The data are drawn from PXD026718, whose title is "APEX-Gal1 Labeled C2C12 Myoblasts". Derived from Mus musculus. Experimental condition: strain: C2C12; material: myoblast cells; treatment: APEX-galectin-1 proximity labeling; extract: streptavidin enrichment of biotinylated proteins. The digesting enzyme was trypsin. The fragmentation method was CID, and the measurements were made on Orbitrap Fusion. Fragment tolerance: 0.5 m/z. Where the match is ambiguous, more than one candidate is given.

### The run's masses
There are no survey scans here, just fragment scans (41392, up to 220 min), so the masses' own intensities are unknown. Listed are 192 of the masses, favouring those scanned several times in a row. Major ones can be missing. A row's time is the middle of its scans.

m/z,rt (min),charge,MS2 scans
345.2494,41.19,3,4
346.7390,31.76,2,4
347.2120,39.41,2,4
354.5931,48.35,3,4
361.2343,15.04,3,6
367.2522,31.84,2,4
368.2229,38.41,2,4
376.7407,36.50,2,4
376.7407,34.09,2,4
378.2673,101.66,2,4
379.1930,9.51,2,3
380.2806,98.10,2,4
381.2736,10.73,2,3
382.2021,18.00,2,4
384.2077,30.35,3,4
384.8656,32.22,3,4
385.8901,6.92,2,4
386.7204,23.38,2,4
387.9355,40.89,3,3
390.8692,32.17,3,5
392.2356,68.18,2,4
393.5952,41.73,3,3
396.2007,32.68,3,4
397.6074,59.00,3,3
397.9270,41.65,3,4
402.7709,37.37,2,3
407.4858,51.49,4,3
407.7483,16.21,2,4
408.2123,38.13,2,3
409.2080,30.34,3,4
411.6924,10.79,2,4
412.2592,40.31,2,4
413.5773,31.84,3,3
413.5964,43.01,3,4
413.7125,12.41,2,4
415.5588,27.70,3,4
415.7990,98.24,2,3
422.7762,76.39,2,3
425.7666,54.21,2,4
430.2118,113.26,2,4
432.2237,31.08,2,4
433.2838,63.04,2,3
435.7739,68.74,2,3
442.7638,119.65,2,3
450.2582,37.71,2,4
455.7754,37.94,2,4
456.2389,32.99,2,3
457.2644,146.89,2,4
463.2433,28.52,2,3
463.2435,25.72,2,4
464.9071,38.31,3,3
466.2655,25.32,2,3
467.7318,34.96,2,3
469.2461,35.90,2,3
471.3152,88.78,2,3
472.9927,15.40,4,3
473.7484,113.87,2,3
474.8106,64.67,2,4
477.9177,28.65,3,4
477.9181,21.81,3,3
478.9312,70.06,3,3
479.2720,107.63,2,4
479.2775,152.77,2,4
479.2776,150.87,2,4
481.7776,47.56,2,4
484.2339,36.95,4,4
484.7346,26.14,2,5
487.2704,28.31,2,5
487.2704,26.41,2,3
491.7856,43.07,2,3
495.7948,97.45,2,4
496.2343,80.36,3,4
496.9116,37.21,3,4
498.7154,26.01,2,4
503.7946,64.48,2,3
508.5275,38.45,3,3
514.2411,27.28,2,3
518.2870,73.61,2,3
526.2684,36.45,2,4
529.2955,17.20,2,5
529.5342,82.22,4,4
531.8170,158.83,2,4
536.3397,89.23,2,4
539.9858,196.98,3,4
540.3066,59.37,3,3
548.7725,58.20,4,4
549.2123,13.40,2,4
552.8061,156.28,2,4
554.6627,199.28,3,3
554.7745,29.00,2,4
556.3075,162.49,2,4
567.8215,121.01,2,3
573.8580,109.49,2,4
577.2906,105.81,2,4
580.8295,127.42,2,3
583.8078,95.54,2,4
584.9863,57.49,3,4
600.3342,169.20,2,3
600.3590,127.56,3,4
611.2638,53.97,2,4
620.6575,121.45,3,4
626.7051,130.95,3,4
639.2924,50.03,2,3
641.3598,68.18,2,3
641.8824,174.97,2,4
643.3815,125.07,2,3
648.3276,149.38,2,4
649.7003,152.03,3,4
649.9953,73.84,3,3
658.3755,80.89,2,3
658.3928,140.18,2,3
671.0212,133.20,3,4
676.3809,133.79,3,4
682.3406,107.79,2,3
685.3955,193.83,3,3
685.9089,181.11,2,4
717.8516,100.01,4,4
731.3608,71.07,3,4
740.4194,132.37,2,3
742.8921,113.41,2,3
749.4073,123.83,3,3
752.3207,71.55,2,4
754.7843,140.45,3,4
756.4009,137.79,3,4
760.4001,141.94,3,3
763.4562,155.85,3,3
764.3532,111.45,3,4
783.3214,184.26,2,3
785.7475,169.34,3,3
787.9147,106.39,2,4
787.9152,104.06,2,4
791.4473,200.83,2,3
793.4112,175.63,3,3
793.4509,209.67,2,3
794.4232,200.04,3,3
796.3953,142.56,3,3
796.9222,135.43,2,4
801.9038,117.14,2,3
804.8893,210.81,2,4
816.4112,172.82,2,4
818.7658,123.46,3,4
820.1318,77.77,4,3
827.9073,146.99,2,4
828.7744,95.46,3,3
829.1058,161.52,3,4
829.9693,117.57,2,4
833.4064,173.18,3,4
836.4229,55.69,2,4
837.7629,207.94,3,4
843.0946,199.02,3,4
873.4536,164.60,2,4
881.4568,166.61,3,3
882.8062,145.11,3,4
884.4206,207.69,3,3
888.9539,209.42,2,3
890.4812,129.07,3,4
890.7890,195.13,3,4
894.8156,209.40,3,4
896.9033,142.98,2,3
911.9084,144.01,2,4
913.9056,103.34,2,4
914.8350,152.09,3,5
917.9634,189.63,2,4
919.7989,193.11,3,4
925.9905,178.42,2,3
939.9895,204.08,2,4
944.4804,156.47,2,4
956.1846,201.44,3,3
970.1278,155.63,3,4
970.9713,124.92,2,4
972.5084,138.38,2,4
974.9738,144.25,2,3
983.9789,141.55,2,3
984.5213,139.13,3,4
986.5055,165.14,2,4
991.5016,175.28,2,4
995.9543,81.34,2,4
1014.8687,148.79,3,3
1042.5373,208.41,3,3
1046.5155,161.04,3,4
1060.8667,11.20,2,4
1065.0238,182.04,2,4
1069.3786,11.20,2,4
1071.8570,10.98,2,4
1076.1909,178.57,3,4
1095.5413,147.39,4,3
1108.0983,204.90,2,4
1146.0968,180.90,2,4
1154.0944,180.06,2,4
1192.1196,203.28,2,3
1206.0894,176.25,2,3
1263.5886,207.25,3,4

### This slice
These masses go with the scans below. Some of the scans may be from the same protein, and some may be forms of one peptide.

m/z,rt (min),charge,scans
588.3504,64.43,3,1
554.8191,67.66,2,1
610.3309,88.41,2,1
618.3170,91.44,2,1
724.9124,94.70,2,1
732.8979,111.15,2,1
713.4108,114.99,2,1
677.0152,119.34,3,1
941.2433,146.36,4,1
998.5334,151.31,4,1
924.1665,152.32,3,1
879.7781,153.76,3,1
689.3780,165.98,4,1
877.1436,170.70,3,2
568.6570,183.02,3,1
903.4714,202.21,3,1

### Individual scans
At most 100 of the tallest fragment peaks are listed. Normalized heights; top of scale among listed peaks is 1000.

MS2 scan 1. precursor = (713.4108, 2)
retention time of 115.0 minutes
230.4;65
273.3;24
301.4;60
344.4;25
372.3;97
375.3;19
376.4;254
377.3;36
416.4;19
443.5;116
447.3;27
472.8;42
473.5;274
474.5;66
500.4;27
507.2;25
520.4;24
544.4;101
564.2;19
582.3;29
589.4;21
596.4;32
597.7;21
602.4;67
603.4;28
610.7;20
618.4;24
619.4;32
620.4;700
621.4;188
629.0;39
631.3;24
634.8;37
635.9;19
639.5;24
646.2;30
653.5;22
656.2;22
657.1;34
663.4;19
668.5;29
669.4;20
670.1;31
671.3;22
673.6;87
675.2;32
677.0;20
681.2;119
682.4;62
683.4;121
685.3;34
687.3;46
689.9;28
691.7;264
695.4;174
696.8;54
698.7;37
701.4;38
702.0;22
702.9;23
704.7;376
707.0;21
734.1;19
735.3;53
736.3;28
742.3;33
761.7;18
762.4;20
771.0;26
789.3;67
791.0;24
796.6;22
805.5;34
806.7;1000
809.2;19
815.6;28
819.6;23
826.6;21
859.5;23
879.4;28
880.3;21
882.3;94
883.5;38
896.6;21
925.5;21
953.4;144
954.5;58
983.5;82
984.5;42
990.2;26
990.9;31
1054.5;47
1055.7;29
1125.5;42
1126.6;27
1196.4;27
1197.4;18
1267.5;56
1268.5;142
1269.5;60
Explained peaks: 376.4 -> y1; 473.5 -> y2; 620.4 -> y3; 882.3 -> y5; 983.5 -> y6; 301.4 -> b1; 372.3 -> b2; 443.5 -> b3; 544.4 -> b4; 691.7 -> b5; 806.7 -> b6; 953.4 -> b7; 673.6 -> b5-H2O; 273.3 -> a1; 344.4 -> a2; 704.7 -> p-H2O++; 377.3 -> y1 13C; 474.5 -> y2 13C; 621.4 -> y3 13C; 954.5 -> b7 13C; 984.5 -> y6 13C
Ranking:
1) (+229.16)-AAATFDFPK(+229.16) (99%)

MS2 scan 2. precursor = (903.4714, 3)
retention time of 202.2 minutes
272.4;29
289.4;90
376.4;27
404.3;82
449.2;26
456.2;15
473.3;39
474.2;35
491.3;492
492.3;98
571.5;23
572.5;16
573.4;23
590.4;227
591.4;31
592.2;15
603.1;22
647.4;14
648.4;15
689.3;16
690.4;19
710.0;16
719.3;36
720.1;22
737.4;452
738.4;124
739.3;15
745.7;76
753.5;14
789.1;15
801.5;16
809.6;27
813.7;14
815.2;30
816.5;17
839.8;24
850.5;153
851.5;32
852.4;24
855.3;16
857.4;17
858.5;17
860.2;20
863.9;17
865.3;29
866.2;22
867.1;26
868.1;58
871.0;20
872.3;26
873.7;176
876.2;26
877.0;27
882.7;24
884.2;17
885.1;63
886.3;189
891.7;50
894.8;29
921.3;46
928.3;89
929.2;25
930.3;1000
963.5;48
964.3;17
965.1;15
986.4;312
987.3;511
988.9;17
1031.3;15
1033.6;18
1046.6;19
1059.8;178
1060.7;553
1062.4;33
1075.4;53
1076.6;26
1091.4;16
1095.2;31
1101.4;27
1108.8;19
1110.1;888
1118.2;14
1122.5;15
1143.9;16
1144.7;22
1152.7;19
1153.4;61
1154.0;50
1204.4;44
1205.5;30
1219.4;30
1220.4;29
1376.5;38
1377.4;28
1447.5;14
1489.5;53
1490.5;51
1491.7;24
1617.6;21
Explained peaks: 289.4 -> y2; 404.3 -> y3; 491.3 -> y4; 590.4 -> y5; 737.4 -> y6; 850.5 -> y7; 963.5 -> y8; 571.5 -> b3; 745.7 -> b11++; 809.6 -> b12++; 873.7 -> b13++; 930.3 -> b14++; 986.4 -> b15++; 1110.1 -> b17++; 1153.4 -> b18++; 473.3 -> y4-H2O; 573.4 -> y5-NH3; 719.3 -> y6-H2O; 492.3 -> y4 13C; 591.4 -> y5 13C; 738.4 -> y6 13C; 851.5 -> y7 13C; 964.3 -> y8 13C
Ranking:
1) (+229.16)-ILDDEIFEGDIQQLLFVSDNR (99%)

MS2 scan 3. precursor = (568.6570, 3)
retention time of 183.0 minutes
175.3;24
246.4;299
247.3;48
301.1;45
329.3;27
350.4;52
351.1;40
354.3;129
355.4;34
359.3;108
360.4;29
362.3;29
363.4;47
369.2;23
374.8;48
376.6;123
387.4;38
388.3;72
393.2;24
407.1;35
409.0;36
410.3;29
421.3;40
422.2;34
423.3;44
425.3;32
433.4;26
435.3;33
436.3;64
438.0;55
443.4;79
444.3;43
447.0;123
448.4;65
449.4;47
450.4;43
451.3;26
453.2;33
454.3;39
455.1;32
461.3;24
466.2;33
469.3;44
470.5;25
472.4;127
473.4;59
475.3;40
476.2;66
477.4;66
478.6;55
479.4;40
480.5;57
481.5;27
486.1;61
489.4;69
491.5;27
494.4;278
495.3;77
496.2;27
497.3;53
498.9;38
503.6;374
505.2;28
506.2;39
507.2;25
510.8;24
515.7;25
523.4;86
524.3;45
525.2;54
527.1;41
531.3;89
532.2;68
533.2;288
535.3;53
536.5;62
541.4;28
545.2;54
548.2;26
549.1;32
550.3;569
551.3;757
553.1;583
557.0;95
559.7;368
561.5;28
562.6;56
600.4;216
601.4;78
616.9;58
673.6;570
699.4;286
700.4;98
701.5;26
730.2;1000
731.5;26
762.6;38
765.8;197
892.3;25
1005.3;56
Explained peaks: 246.4 -> y2; 472.4 -> y4; 600.4 -> y5; 699.4 -> y6; 447.0 -> b6++; 503.6 -> b7++; 553.1 -> b8++; 730.2 -> b11++; 765.8 -> b12++; 494.4 -> b7-H2O++; 359.3 -> y3 or b1; 673.6 -> y12++ or b10++; 601.4 -> y5 13C; 700.4 -> y6 13C
Ranking:
1) (+229.16)-ESVMDTLVQILAR (99%)

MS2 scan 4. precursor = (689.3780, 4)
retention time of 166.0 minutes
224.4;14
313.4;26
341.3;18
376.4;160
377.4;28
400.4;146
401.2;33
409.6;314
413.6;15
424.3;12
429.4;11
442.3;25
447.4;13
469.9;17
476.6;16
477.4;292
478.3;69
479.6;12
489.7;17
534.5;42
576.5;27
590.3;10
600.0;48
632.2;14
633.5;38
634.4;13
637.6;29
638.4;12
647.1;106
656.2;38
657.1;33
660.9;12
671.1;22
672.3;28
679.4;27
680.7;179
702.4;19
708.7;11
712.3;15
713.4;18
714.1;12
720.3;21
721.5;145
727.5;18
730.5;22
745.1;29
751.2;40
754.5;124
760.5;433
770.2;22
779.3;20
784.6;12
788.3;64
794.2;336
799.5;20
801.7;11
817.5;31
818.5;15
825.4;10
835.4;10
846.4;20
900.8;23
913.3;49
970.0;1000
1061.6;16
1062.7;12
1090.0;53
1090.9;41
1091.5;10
Explained peaks: 376.4 -> y1; 477.4 -> y2; 576.5 -> y3; 633.5 -> y4; 817.5 -> y6; 409.6 -> y6++; 913.3 -> b14++; 970.0 -> b15++; 1090.0 -> b18++; 377.4 -> y1 13C; 478.3 -> y2 13C; 634.4 -> y4 13C; 818.5 -> y6 13C
Ranking:
1) (+229.16)-AQPADLLEMLDFHNLPSGVTK(+229.16) (99%)

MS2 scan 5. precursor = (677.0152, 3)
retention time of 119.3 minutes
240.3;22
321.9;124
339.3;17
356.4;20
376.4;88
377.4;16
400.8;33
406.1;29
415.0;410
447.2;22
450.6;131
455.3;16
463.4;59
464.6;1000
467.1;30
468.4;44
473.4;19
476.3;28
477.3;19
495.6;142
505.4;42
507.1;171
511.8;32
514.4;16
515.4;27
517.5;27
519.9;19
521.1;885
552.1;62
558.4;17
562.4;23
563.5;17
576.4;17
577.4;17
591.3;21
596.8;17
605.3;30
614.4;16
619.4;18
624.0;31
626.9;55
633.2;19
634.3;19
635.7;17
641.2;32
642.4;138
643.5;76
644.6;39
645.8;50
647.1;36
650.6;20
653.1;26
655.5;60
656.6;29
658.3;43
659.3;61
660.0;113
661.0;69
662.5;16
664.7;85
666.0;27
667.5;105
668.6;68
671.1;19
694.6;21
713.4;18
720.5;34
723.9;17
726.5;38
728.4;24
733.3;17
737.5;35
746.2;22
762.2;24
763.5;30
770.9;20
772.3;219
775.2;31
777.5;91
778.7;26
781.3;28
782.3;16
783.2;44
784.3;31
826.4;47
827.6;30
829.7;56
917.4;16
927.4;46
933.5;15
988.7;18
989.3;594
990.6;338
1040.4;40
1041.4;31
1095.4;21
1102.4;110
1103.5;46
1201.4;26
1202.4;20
Explained peaks: 476.3 -> y4; 591.3 -> y5; 989.3 -> y9; 495.6 -> y9++; 1102.4 -> y10; 1201.4 -> y11; 505.4 -> b3; 642.4 -> b4; 321.9 -> b4++; 415.0 -> b5++; 927.4 -> b6; 464.6 -> b6++; 1040.4 -> b7; 521.1 -> b7++; 626.9 -> b9++; 655.5 -> b10++; 777.5 -> b12++ or y7; 643.5 -> b4 13C; 1041.4 -> b7 13C; 1103.5 -> y10 13C; 1202.4 -> y11 13C
Ranking:
1) (+229.16)-AGFHWVIPDGEDTTVR (99%)

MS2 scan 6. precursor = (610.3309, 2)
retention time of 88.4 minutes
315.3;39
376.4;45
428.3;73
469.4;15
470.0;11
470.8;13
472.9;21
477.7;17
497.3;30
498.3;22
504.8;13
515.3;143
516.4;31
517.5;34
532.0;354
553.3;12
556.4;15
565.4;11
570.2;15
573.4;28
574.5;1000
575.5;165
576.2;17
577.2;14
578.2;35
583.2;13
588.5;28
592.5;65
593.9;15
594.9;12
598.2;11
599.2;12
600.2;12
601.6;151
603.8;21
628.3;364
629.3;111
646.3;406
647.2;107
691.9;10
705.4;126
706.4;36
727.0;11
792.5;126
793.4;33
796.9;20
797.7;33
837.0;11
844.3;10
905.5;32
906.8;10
Explained peaks: 376.4 -> y1; 574.5 -> y3; 705.4 -> y4; 792.5 -> y5; 905.5 -> y6; 517.5 -> y7++; 315.3 -> b3; 428.3 -> b4; 515.3 -> b5; 646.3 -> b6; 497.3 -> b5-H2O; 628.3 -> b6-H2O; 601.6 -> p-H2O++; 516.4 -> b5 13C; 575.5 -> y3 13C; 647.2 -> b6 13C; 706.4 -> y4 13C; 793.4 -> y5 13C
Ranking:
1) DAQLSMPTK(+229.16) (99%)

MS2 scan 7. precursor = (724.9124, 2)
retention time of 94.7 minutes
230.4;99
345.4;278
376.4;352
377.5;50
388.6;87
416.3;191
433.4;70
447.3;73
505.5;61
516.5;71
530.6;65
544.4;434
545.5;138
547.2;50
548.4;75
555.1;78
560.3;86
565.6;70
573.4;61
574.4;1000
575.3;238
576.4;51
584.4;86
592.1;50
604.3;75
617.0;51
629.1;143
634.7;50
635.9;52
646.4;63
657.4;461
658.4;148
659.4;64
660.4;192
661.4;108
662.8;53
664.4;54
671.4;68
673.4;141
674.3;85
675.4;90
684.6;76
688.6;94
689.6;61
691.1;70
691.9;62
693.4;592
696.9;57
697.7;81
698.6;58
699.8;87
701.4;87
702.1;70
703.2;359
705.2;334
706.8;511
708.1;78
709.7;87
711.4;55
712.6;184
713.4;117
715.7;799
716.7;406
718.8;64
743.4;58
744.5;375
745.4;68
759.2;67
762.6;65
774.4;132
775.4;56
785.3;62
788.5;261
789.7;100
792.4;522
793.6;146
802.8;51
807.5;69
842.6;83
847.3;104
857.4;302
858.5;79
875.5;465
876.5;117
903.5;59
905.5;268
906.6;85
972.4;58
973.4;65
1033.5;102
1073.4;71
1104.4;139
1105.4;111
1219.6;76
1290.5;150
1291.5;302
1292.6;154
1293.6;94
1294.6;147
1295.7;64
Compared with scan 6, this peptide measures about 229.16 Da heavier. The peaks in common include scan 6's y1, y3, y4, y5 and y6. Shifted by that mass: scan 6's b3 to 544.4, b4 to 657.4, b5 to 744.5, b6 to 875.5.
Explained peaks: 376.4 -> y1; 574.4 -> y3; 705.2 -> y4; 792.4 -> y5; 905.5 -> y6; 1033.5 -> y7; 1104.4 -> y8; 345.4 -> b1; 416.3 -> b2; 544.4 -> b3; 657.4 -> b4; 744.5 -> b5; 875.5 -> b6; 774.4 -> y5-H2O; 857.4 -> b6-H2O; 516.5 -> a3; 715.7 -> p-H2O++; 377.5 -> y1 13C; 545.5 -> b3 13C; 575.3 -> y3 13C; 658.4 -> b4 13C; 745.4 -> b5 13C; 876.5 -> b6 13C; 906.6 -> y6 13C; 1105.4 -> y8 13C
Ranking:
1) (+229.16)-DAQLSMPTK(+229.16) (99%)

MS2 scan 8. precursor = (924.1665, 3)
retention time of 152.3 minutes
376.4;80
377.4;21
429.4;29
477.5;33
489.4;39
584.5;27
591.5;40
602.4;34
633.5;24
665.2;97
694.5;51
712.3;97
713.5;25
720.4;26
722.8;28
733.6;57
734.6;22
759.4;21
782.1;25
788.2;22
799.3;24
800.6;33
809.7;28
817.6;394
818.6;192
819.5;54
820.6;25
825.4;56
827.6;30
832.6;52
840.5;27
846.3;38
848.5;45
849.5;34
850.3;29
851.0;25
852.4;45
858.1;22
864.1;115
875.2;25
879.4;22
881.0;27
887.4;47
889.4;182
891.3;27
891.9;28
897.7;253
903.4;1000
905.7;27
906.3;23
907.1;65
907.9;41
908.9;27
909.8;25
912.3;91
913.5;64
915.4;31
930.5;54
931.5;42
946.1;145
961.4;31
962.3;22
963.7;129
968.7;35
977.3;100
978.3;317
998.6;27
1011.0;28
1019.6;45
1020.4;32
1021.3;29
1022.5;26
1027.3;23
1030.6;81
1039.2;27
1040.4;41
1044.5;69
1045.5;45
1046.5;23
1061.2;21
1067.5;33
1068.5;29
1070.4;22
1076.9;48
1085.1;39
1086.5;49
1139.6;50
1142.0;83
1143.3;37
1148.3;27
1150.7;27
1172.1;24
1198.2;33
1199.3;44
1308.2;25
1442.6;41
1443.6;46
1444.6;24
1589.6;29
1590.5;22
Compared with scan 4, this peptide measures about 15.99 Da heavier. Shared peaks include that scan's y1, y4 and y6.
Explained peaks: 376.4 -> y1; 633.5 -> y4; 720.4 -> y5; 817.6 -> y6; 930.5 -> y7; 1044.5 -> y8; 665.2 -> y10++; 1443.6 -> y11; 712.3 -> b5; 825.4 -> b6; 1067.5 -> b8; 864.1 -> b13++; 977.3 -> b15++; 377.4 -> y1 13C; 818.6 -> y6 13C; 1045.5 -> y8 13C; 1444.6 -> y11 13C
Ranking:
1) (+229.16)-AQPADLLEM(+15.99)LDFHNLPSGVTK(+229.16) (99%)

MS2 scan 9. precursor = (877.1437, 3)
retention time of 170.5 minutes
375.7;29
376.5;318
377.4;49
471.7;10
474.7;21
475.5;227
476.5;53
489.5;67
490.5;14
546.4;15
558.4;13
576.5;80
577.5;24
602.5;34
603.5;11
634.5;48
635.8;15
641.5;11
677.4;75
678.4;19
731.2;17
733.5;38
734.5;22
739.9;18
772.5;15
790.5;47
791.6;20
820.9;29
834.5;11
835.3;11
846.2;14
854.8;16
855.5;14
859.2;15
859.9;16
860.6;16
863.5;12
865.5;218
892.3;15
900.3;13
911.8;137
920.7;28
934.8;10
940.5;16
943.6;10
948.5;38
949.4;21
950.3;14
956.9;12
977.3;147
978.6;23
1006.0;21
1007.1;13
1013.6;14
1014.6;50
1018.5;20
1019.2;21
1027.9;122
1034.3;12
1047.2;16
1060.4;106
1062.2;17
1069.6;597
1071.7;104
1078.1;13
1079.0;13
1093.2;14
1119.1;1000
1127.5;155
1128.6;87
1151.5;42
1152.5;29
Explained peaks: 376.5 -> y1; 475.5 -> y2; 576.5 -> y3; 677.4 -> y4; 790.5 -> y5; 634.5 -> b3; 920.7 -> b14++; 977.3 -> b15++; 1027.9 -> b16++; 911.8 -> b14-H2O++; 1127.5 -> b18++ or y18-H2O++; 377.4 -> y1 13C; 476.5 -> y2 13C; 577.5 -> y3 13C; 678.4 -> y4 13C; 791.6 -> y5 13C
Ranking:
1) (+229.16)-QLYPESGFPEDFSILTTVK(+229.16) (99%)

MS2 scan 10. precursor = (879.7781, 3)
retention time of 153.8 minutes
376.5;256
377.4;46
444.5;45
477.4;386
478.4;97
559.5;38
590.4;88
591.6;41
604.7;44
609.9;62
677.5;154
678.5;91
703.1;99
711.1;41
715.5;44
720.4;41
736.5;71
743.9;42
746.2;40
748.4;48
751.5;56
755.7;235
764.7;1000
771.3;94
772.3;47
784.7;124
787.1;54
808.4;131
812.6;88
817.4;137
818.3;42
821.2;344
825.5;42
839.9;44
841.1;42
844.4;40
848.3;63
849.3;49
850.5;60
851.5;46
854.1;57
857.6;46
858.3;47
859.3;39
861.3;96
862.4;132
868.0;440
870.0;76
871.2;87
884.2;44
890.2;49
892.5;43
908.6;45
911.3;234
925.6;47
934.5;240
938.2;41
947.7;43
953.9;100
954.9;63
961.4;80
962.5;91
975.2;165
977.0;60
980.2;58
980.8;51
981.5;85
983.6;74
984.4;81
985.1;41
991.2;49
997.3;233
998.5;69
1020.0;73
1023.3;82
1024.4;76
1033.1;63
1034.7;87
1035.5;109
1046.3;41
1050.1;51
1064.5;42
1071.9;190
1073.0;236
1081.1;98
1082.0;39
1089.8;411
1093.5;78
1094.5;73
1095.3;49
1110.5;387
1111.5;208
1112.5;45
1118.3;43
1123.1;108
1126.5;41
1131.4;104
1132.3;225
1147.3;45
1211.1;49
Explained peaks: 376.5 -> y1; 477.4 -> y2; 590.4 -> y3; 677.5 -> y4; 748.4 -> y5; 908.6 -> y6; 1023.3 -> y7; 764.7 -> y12++; 821.2 -> y13++; 934.5 -> y15++; 771.3 -> b6; 1110.5 -> b9; 808.4 -> b14++; 1081.1 -> b19++; 377.4 -> y1 13C; 478.4 -> y2 13C; 591.6 -> y3 13C; 772.3 -> b6 13C; 1111.5 -> b9 13C
Ranking:
1) WQNENVILLGDFNADC(+57.02)ASLTK(+229.16) (99%)

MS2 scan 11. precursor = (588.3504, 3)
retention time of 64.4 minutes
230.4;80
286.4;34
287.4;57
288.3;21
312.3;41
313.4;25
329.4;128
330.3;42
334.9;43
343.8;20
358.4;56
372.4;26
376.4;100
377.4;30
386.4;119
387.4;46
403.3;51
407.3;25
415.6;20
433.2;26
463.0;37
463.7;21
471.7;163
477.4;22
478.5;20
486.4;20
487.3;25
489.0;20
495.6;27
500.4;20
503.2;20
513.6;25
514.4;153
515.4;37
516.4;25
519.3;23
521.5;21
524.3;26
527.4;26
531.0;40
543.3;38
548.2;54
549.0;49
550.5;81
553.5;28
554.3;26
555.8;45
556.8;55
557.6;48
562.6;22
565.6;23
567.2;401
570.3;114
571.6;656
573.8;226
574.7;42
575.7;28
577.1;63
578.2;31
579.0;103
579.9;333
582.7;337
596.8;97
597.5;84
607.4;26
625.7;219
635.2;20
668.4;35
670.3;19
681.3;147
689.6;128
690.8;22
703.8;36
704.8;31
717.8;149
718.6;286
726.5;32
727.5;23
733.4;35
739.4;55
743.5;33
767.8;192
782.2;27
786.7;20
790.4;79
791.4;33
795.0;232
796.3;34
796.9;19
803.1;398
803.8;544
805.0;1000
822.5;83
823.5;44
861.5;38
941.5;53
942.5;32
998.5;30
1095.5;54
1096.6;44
Explained peaks: 329.4 -> y3; 471.7 -> y7++; 596.8 -> y10++; 625.7 -> y11++; 689.6 -> y12++; 287.4 -> b1; 386.4 -> b2; 514.4 -> b3; 571.6 -> b4; 822.5 -> b7; 795.0 -> b13++; 582.7 -> p-H2O+++; 515.4 -> b3 13C; 823.5 -> b7 13C
Ranking:
1) (+229.16)-GVQGPPGPTGK(+229.16)PGR (99%)

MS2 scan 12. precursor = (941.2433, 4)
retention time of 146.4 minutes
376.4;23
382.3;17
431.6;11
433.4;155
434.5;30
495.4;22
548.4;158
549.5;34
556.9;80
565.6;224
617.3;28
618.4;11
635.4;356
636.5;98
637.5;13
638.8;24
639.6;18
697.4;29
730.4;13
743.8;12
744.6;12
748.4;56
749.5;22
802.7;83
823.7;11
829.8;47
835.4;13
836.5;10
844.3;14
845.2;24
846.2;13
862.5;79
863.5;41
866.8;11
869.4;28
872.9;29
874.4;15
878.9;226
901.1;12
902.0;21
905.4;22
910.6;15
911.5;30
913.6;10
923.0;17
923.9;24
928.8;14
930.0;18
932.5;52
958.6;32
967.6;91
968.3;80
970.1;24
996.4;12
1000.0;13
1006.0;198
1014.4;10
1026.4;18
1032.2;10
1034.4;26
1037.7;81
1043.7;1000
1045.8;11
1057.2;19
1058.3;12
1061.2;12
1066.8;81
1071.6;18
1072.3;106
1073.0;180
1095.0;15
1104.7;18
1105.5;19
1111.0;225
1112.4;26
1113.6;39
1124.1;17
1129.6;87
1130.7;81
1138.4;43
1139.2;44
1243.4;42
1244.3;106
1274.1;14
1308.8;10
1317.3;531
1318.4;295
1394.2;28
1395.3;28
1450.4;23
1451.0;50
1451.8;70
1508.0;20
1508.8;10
Explained peaks: 376.4 -> y1; 433.4 -> y2; 548.4 -> y3; 635.4 -> y4; 748.4 -> y5; 862.5 -> y6; 565.6 -> y9++; 638.8 -> y10++; 802.7 -> b12++; 1317.3 -> b21++; 1394.2 -> b23++; 1451.0 -> b24++; 967.6 -> b24+++; 1043.7 -> b26+++; 1072.3 -> b27+++; 617.3 -> y4-H2O; 958.6 -> y7-NH3; 1129.6 -> y9 or b18-H2O++; 434.5 -> y2 13C; 549.5 -> y3 13C; 618.4 -> y4-H2O 13C; 636.5 -> y4 13C; 749.5 -> y5 13C; 863.5 -> y6 13C
Ranking:
1) SPVFLYEDHTGK(+229.16)PGPEEYPLFPGINLSDGK(+229.16) (99%)

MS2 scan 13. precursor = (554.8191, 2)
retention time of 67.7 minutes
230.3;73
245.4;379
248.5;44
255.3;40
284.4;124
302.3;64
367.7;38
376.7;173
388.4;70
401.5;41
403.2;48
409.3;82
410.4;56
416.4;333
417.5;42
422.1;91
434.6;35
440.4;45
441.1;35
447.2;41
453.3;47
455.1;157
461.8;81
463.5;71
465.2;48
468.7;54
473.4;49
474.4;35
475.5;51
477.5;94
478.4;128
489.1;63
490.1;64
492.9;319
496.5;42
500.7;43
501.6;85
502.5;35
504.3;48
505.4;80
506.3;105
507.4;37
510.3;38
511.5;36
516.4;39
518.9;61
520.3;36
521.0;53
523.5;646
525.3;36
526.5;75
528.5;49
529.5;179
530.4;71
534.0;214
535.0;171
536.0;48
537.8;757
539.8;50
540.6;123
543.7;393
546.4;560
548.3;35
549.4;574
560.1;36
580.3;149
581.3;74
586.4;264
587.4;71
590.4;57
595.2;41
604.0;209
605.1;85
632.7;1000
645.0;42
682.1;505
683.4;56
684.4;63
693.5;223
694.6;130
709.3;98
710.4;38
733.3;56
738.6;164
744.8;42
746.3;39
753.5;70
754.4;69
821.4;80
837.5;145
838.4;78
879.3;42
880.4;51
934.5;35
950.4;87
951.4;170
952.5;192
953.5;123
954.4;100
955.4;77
Explained peaks: 523.5 -> y5; 580.3 -> y6; 693.5 -> y7; 416.4 -> b2; 529.5 -> b3; 586.4 -> b4; 683.4 -> b5; 837.5 -> b7; 934.5 -> b8; 409.3 -> y4-NH3; 506.3 -> y5-NH3; 417.5 -> b2 13C; 507.4 -> y5-NH3 13C; 530.4 -> b3 13C; 581.3 -> y6 13C; 587.4 -> b4 13C; 694.6 -> y7 13C; 838.4 -> b7 13C
Ranking:
1) (+229.16)-GEIGPPGPR (99%)

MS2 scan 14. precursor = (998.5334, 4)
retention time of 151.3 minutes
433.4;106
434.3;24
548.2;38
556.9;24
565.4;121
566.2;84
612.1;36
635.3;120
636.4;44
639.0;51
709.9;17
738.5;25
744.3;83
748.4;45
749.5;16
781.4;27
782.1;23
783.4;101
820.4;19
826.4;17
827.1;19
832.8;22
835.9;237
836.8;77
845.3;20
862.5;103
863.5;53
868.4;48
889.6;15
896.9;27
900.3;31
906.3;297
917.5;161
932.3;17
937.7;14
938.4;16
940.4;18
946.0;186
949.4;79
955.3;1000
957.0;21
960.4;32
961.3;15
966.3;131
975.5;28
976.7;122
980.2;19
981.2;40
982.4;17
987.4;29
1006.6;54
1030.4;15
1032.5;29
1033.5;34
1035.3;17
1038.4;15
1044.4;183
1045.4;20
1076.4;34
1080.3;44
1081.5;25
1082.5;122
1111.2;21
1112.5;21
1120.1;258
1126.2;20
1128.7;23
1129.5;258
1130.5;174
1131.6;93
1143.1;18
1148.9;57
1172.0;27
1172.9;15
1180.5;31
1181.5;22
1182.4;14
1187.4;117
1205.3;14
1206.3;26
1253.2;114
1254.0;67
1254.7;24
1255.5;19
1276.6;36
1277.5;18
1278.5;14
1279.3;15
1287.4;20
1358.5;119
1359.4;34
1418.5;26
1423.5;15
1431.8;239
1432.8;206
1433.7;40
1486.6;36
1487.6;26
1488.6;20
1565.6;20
Against scan 12, this peptide measures about 229.16 Da heavier. Shared peaks include scan 12's y2, y3, y4, y5, y6 and y9++. Shifted by that mass, divided by the ion's charge: that scan's b12++ to 917.5, b21++ to 1431.8.
Explained peaks: 433.4 -> y2; 548.2 -> y3; 635.3 -> y4; 748.4 -> y5; 862.5 -> y6; 975.5 -> y7; 1032.5 -> y8; 1129.5 -> y9; 565.4 -> y9++; 1276.6 -> y10; 744.3 -> y12++; 1287.4 -> y20++; 1180.5 -> b8; 917.5 -> b12++; 1253.2 -> b18++; 835.9 -> b18+++; 1358.5 -> b20++; 1431.8 -> b21++; 1187.4 -> y28-H2O+++ or b28+++; 434.3 -> y2 13C; 636.4 -> y4 13C; 749.5 -> y5 13C; 863.5 -> y6 13C; 1130.5 -> y9 13C; 1181.5 -> b8 13C; 1277.5 -> y10 13C
Ranking:
1) (+229.16)-SPVFLYEDHTGK(+229.16)PGPEEYPLFPGINLSDGK(+229.16) (99%)

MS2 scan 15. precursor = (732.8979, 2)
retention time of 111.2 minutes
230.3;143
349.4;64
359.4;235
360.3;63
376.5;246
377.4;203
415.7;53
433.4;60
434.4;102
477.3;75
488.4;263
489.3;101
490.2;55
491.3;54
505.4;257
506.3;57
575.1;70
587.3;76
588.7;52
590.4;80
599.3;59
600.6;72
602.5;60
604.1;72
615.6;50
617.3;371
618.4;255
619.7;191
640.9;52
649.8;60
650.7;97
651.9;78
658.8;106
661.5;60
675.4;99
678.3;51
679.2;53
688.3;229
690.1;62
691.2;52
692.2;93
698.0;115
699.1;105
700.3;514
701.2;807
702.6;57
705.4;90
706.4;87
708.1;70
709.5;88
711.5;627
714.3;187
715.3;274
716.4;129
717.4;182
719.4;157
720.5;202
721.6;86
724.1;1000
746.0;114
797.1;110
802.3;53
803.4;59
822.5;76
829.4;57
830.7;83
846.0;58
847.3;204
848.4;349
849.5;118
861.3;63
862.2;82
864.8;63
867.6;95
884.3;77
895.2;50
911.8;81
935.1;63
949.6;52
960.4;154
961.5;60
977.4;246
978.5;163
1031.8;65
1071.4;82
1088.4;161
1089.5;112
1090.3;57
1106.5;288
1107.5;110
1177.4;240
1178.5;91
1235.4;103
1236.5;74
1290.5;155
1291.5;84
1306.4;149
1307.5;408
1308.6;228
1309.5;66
Explained peaks: 359.4 -> y3; 617.3 -> y5; 847.3 -> y7; 960.4 -> y8; 505.4 -> b2; 719.4 -> b4; 848.4 -> b5; 977.4 -> b6; 1106.5 -> b7; 1177.4 -> b8; 1290.5 -> b9; 599.3 -> y5-H2O; 829.4 -> y7-H2O; 701.2 -> b4-H2O; 349.4 -> a1; 477.3 -> a2; 590.4 -> a3; 488.4 -> y4 or b2-NH3; 1088.4 -> y9 or b7-H2O; 724.1 -> p-H2O++; 360.3 -> y3 13C; 506.3 -> b2 13C; 849.5 -> b5 13C; 961.5 -> y8 13C; 978.5 -> b6 13C; 1107.5 -> b7 13C; 1178.5 -> b8 13C; 1291.5 -> b9 13C
Ranking:
1) (+229.16)-FQLTEEEALR (99%)

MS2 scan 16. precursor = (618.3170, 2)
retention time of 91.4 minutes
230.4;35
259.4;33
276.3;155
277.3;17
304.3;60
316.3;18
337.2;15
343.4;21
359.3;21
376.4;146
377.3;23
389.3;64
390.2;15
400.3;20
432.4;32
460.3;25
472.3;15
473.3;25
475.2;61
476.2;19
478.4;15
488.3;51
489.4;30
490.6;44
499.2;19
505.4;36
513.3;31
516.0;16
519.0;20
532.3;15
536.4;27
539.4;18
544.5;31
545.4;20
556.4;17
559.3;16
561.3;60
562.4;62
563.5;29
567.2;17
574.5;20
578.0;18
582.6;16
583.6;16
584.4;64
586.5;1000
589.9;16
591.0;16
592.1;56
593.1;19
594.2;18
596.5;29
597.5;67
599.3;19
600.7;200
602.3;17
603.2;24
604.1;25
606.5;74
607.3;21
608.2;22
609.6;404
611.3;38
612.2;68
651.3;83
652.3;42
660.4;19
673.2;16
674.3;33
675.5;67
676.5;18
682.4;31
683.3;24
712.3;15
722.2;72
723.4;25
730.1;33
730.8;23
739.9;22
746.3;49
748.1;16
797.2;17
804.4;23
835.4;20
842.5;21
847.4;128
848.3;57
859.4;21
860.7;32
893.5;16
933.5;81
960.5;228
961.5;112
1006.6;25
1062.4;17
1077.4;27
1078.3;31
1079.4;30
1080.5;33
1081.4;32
Compared with scan 15, this peptide measures about 229.16 Da lighter. Shared peaks include scan 15's y3, y7 and y8. Shifted by that mass: that scan's b2 to 276.3.
Explained peaks: 359.3 -> y3; 488.3 -> y4; 746.3 -> y6; 847.4 -> y7; 960.5 -> y8; 276.3 -> b2; 389.3 -> b3; 473.3 -> b4-NH3; 859.4 -> b7-H2O; 609.6 -> p-H2O++; 390.2 -> b3 13C; 848.3 -> y7 13C; 961.5 -> y8 13C
Ranking:
1) FQLTEEEALR (99%)

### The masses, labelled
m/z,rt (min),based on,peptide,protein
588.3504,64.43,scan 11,(+229.16)-GVQGPPGPTGK(+229.16)PGR,Col5a1
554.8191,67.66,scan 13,(+229.16)-GEIGPPGPR,Col5a1
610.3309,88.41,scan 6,DAQLSMPTK(+229.16),Col5a1
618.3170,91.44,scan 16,FQLTEEEALR,Dnase1l1
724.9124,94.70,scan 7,(+229.16)-DAQLSMPTK(+229.16),Col5a1
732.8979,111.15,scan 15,(+229.16)-FQLTEEEALR,Dnase1l1
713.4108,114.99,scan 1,(+229.16)-AAATFDFPK(+229.16),Dnase1l1
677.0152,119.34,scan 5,(+229.16)-AGFHWVIPDGEDTTVR,Dnase1l1
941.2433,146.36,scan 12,SPVFLYEDHTGK(+229.16)PGPEEYPLFPGINLSDGK(+229.16),Col5a1
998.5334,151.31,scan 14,(+229.16)-SPVFLYEDHTGK(+229.16)PGPEEYPLFPGINLSDGK(+229.16),Col5a1
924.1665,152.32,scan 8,(+229.16)-AQPADLLEM(+15.99)LDFHNLPSGVTK(+229.16),Col5a1
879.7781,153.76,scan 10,WQNENVILLGDFNADC(+57.02)ASLTK(+229.16),Dnase1l1
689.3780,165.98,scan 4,(+229.16)-AQPADLLEMLDFHNLPSGVTK(+229.16),Col5a1
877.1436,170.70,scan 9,(+229.16)-QLYPESGFPEDFSILTTVK(+229.16),Col5a1
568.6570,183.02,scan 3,(+229.16)-ESVMDTLVQILAR,Dnase1l1
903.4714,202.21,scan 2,(+229.16)-ILDDEIFEGDIQQLLFVSDNR,Col5a1

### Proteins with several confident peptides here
- Scans 1, 3, 5, 10, 15 and 16: 5 peptides of Deoxyribonuclease-1-like 1 (Dnase1l1, Q9D7J6). These scans cover residues 56-68, 188-208, 220-235, 258-266 and 268-277 of its 314 residues.
- Scans 2, 4, 6, 7, 8, 9, 11, 12, 13 and 14: 7 peptides of Collagen alpha-1(V) chain (Col5a1, O88207). These scans cover residues 37-57, 80-107, 135-164, 211-231, 595-608 and 829-837 of its 1838 residues.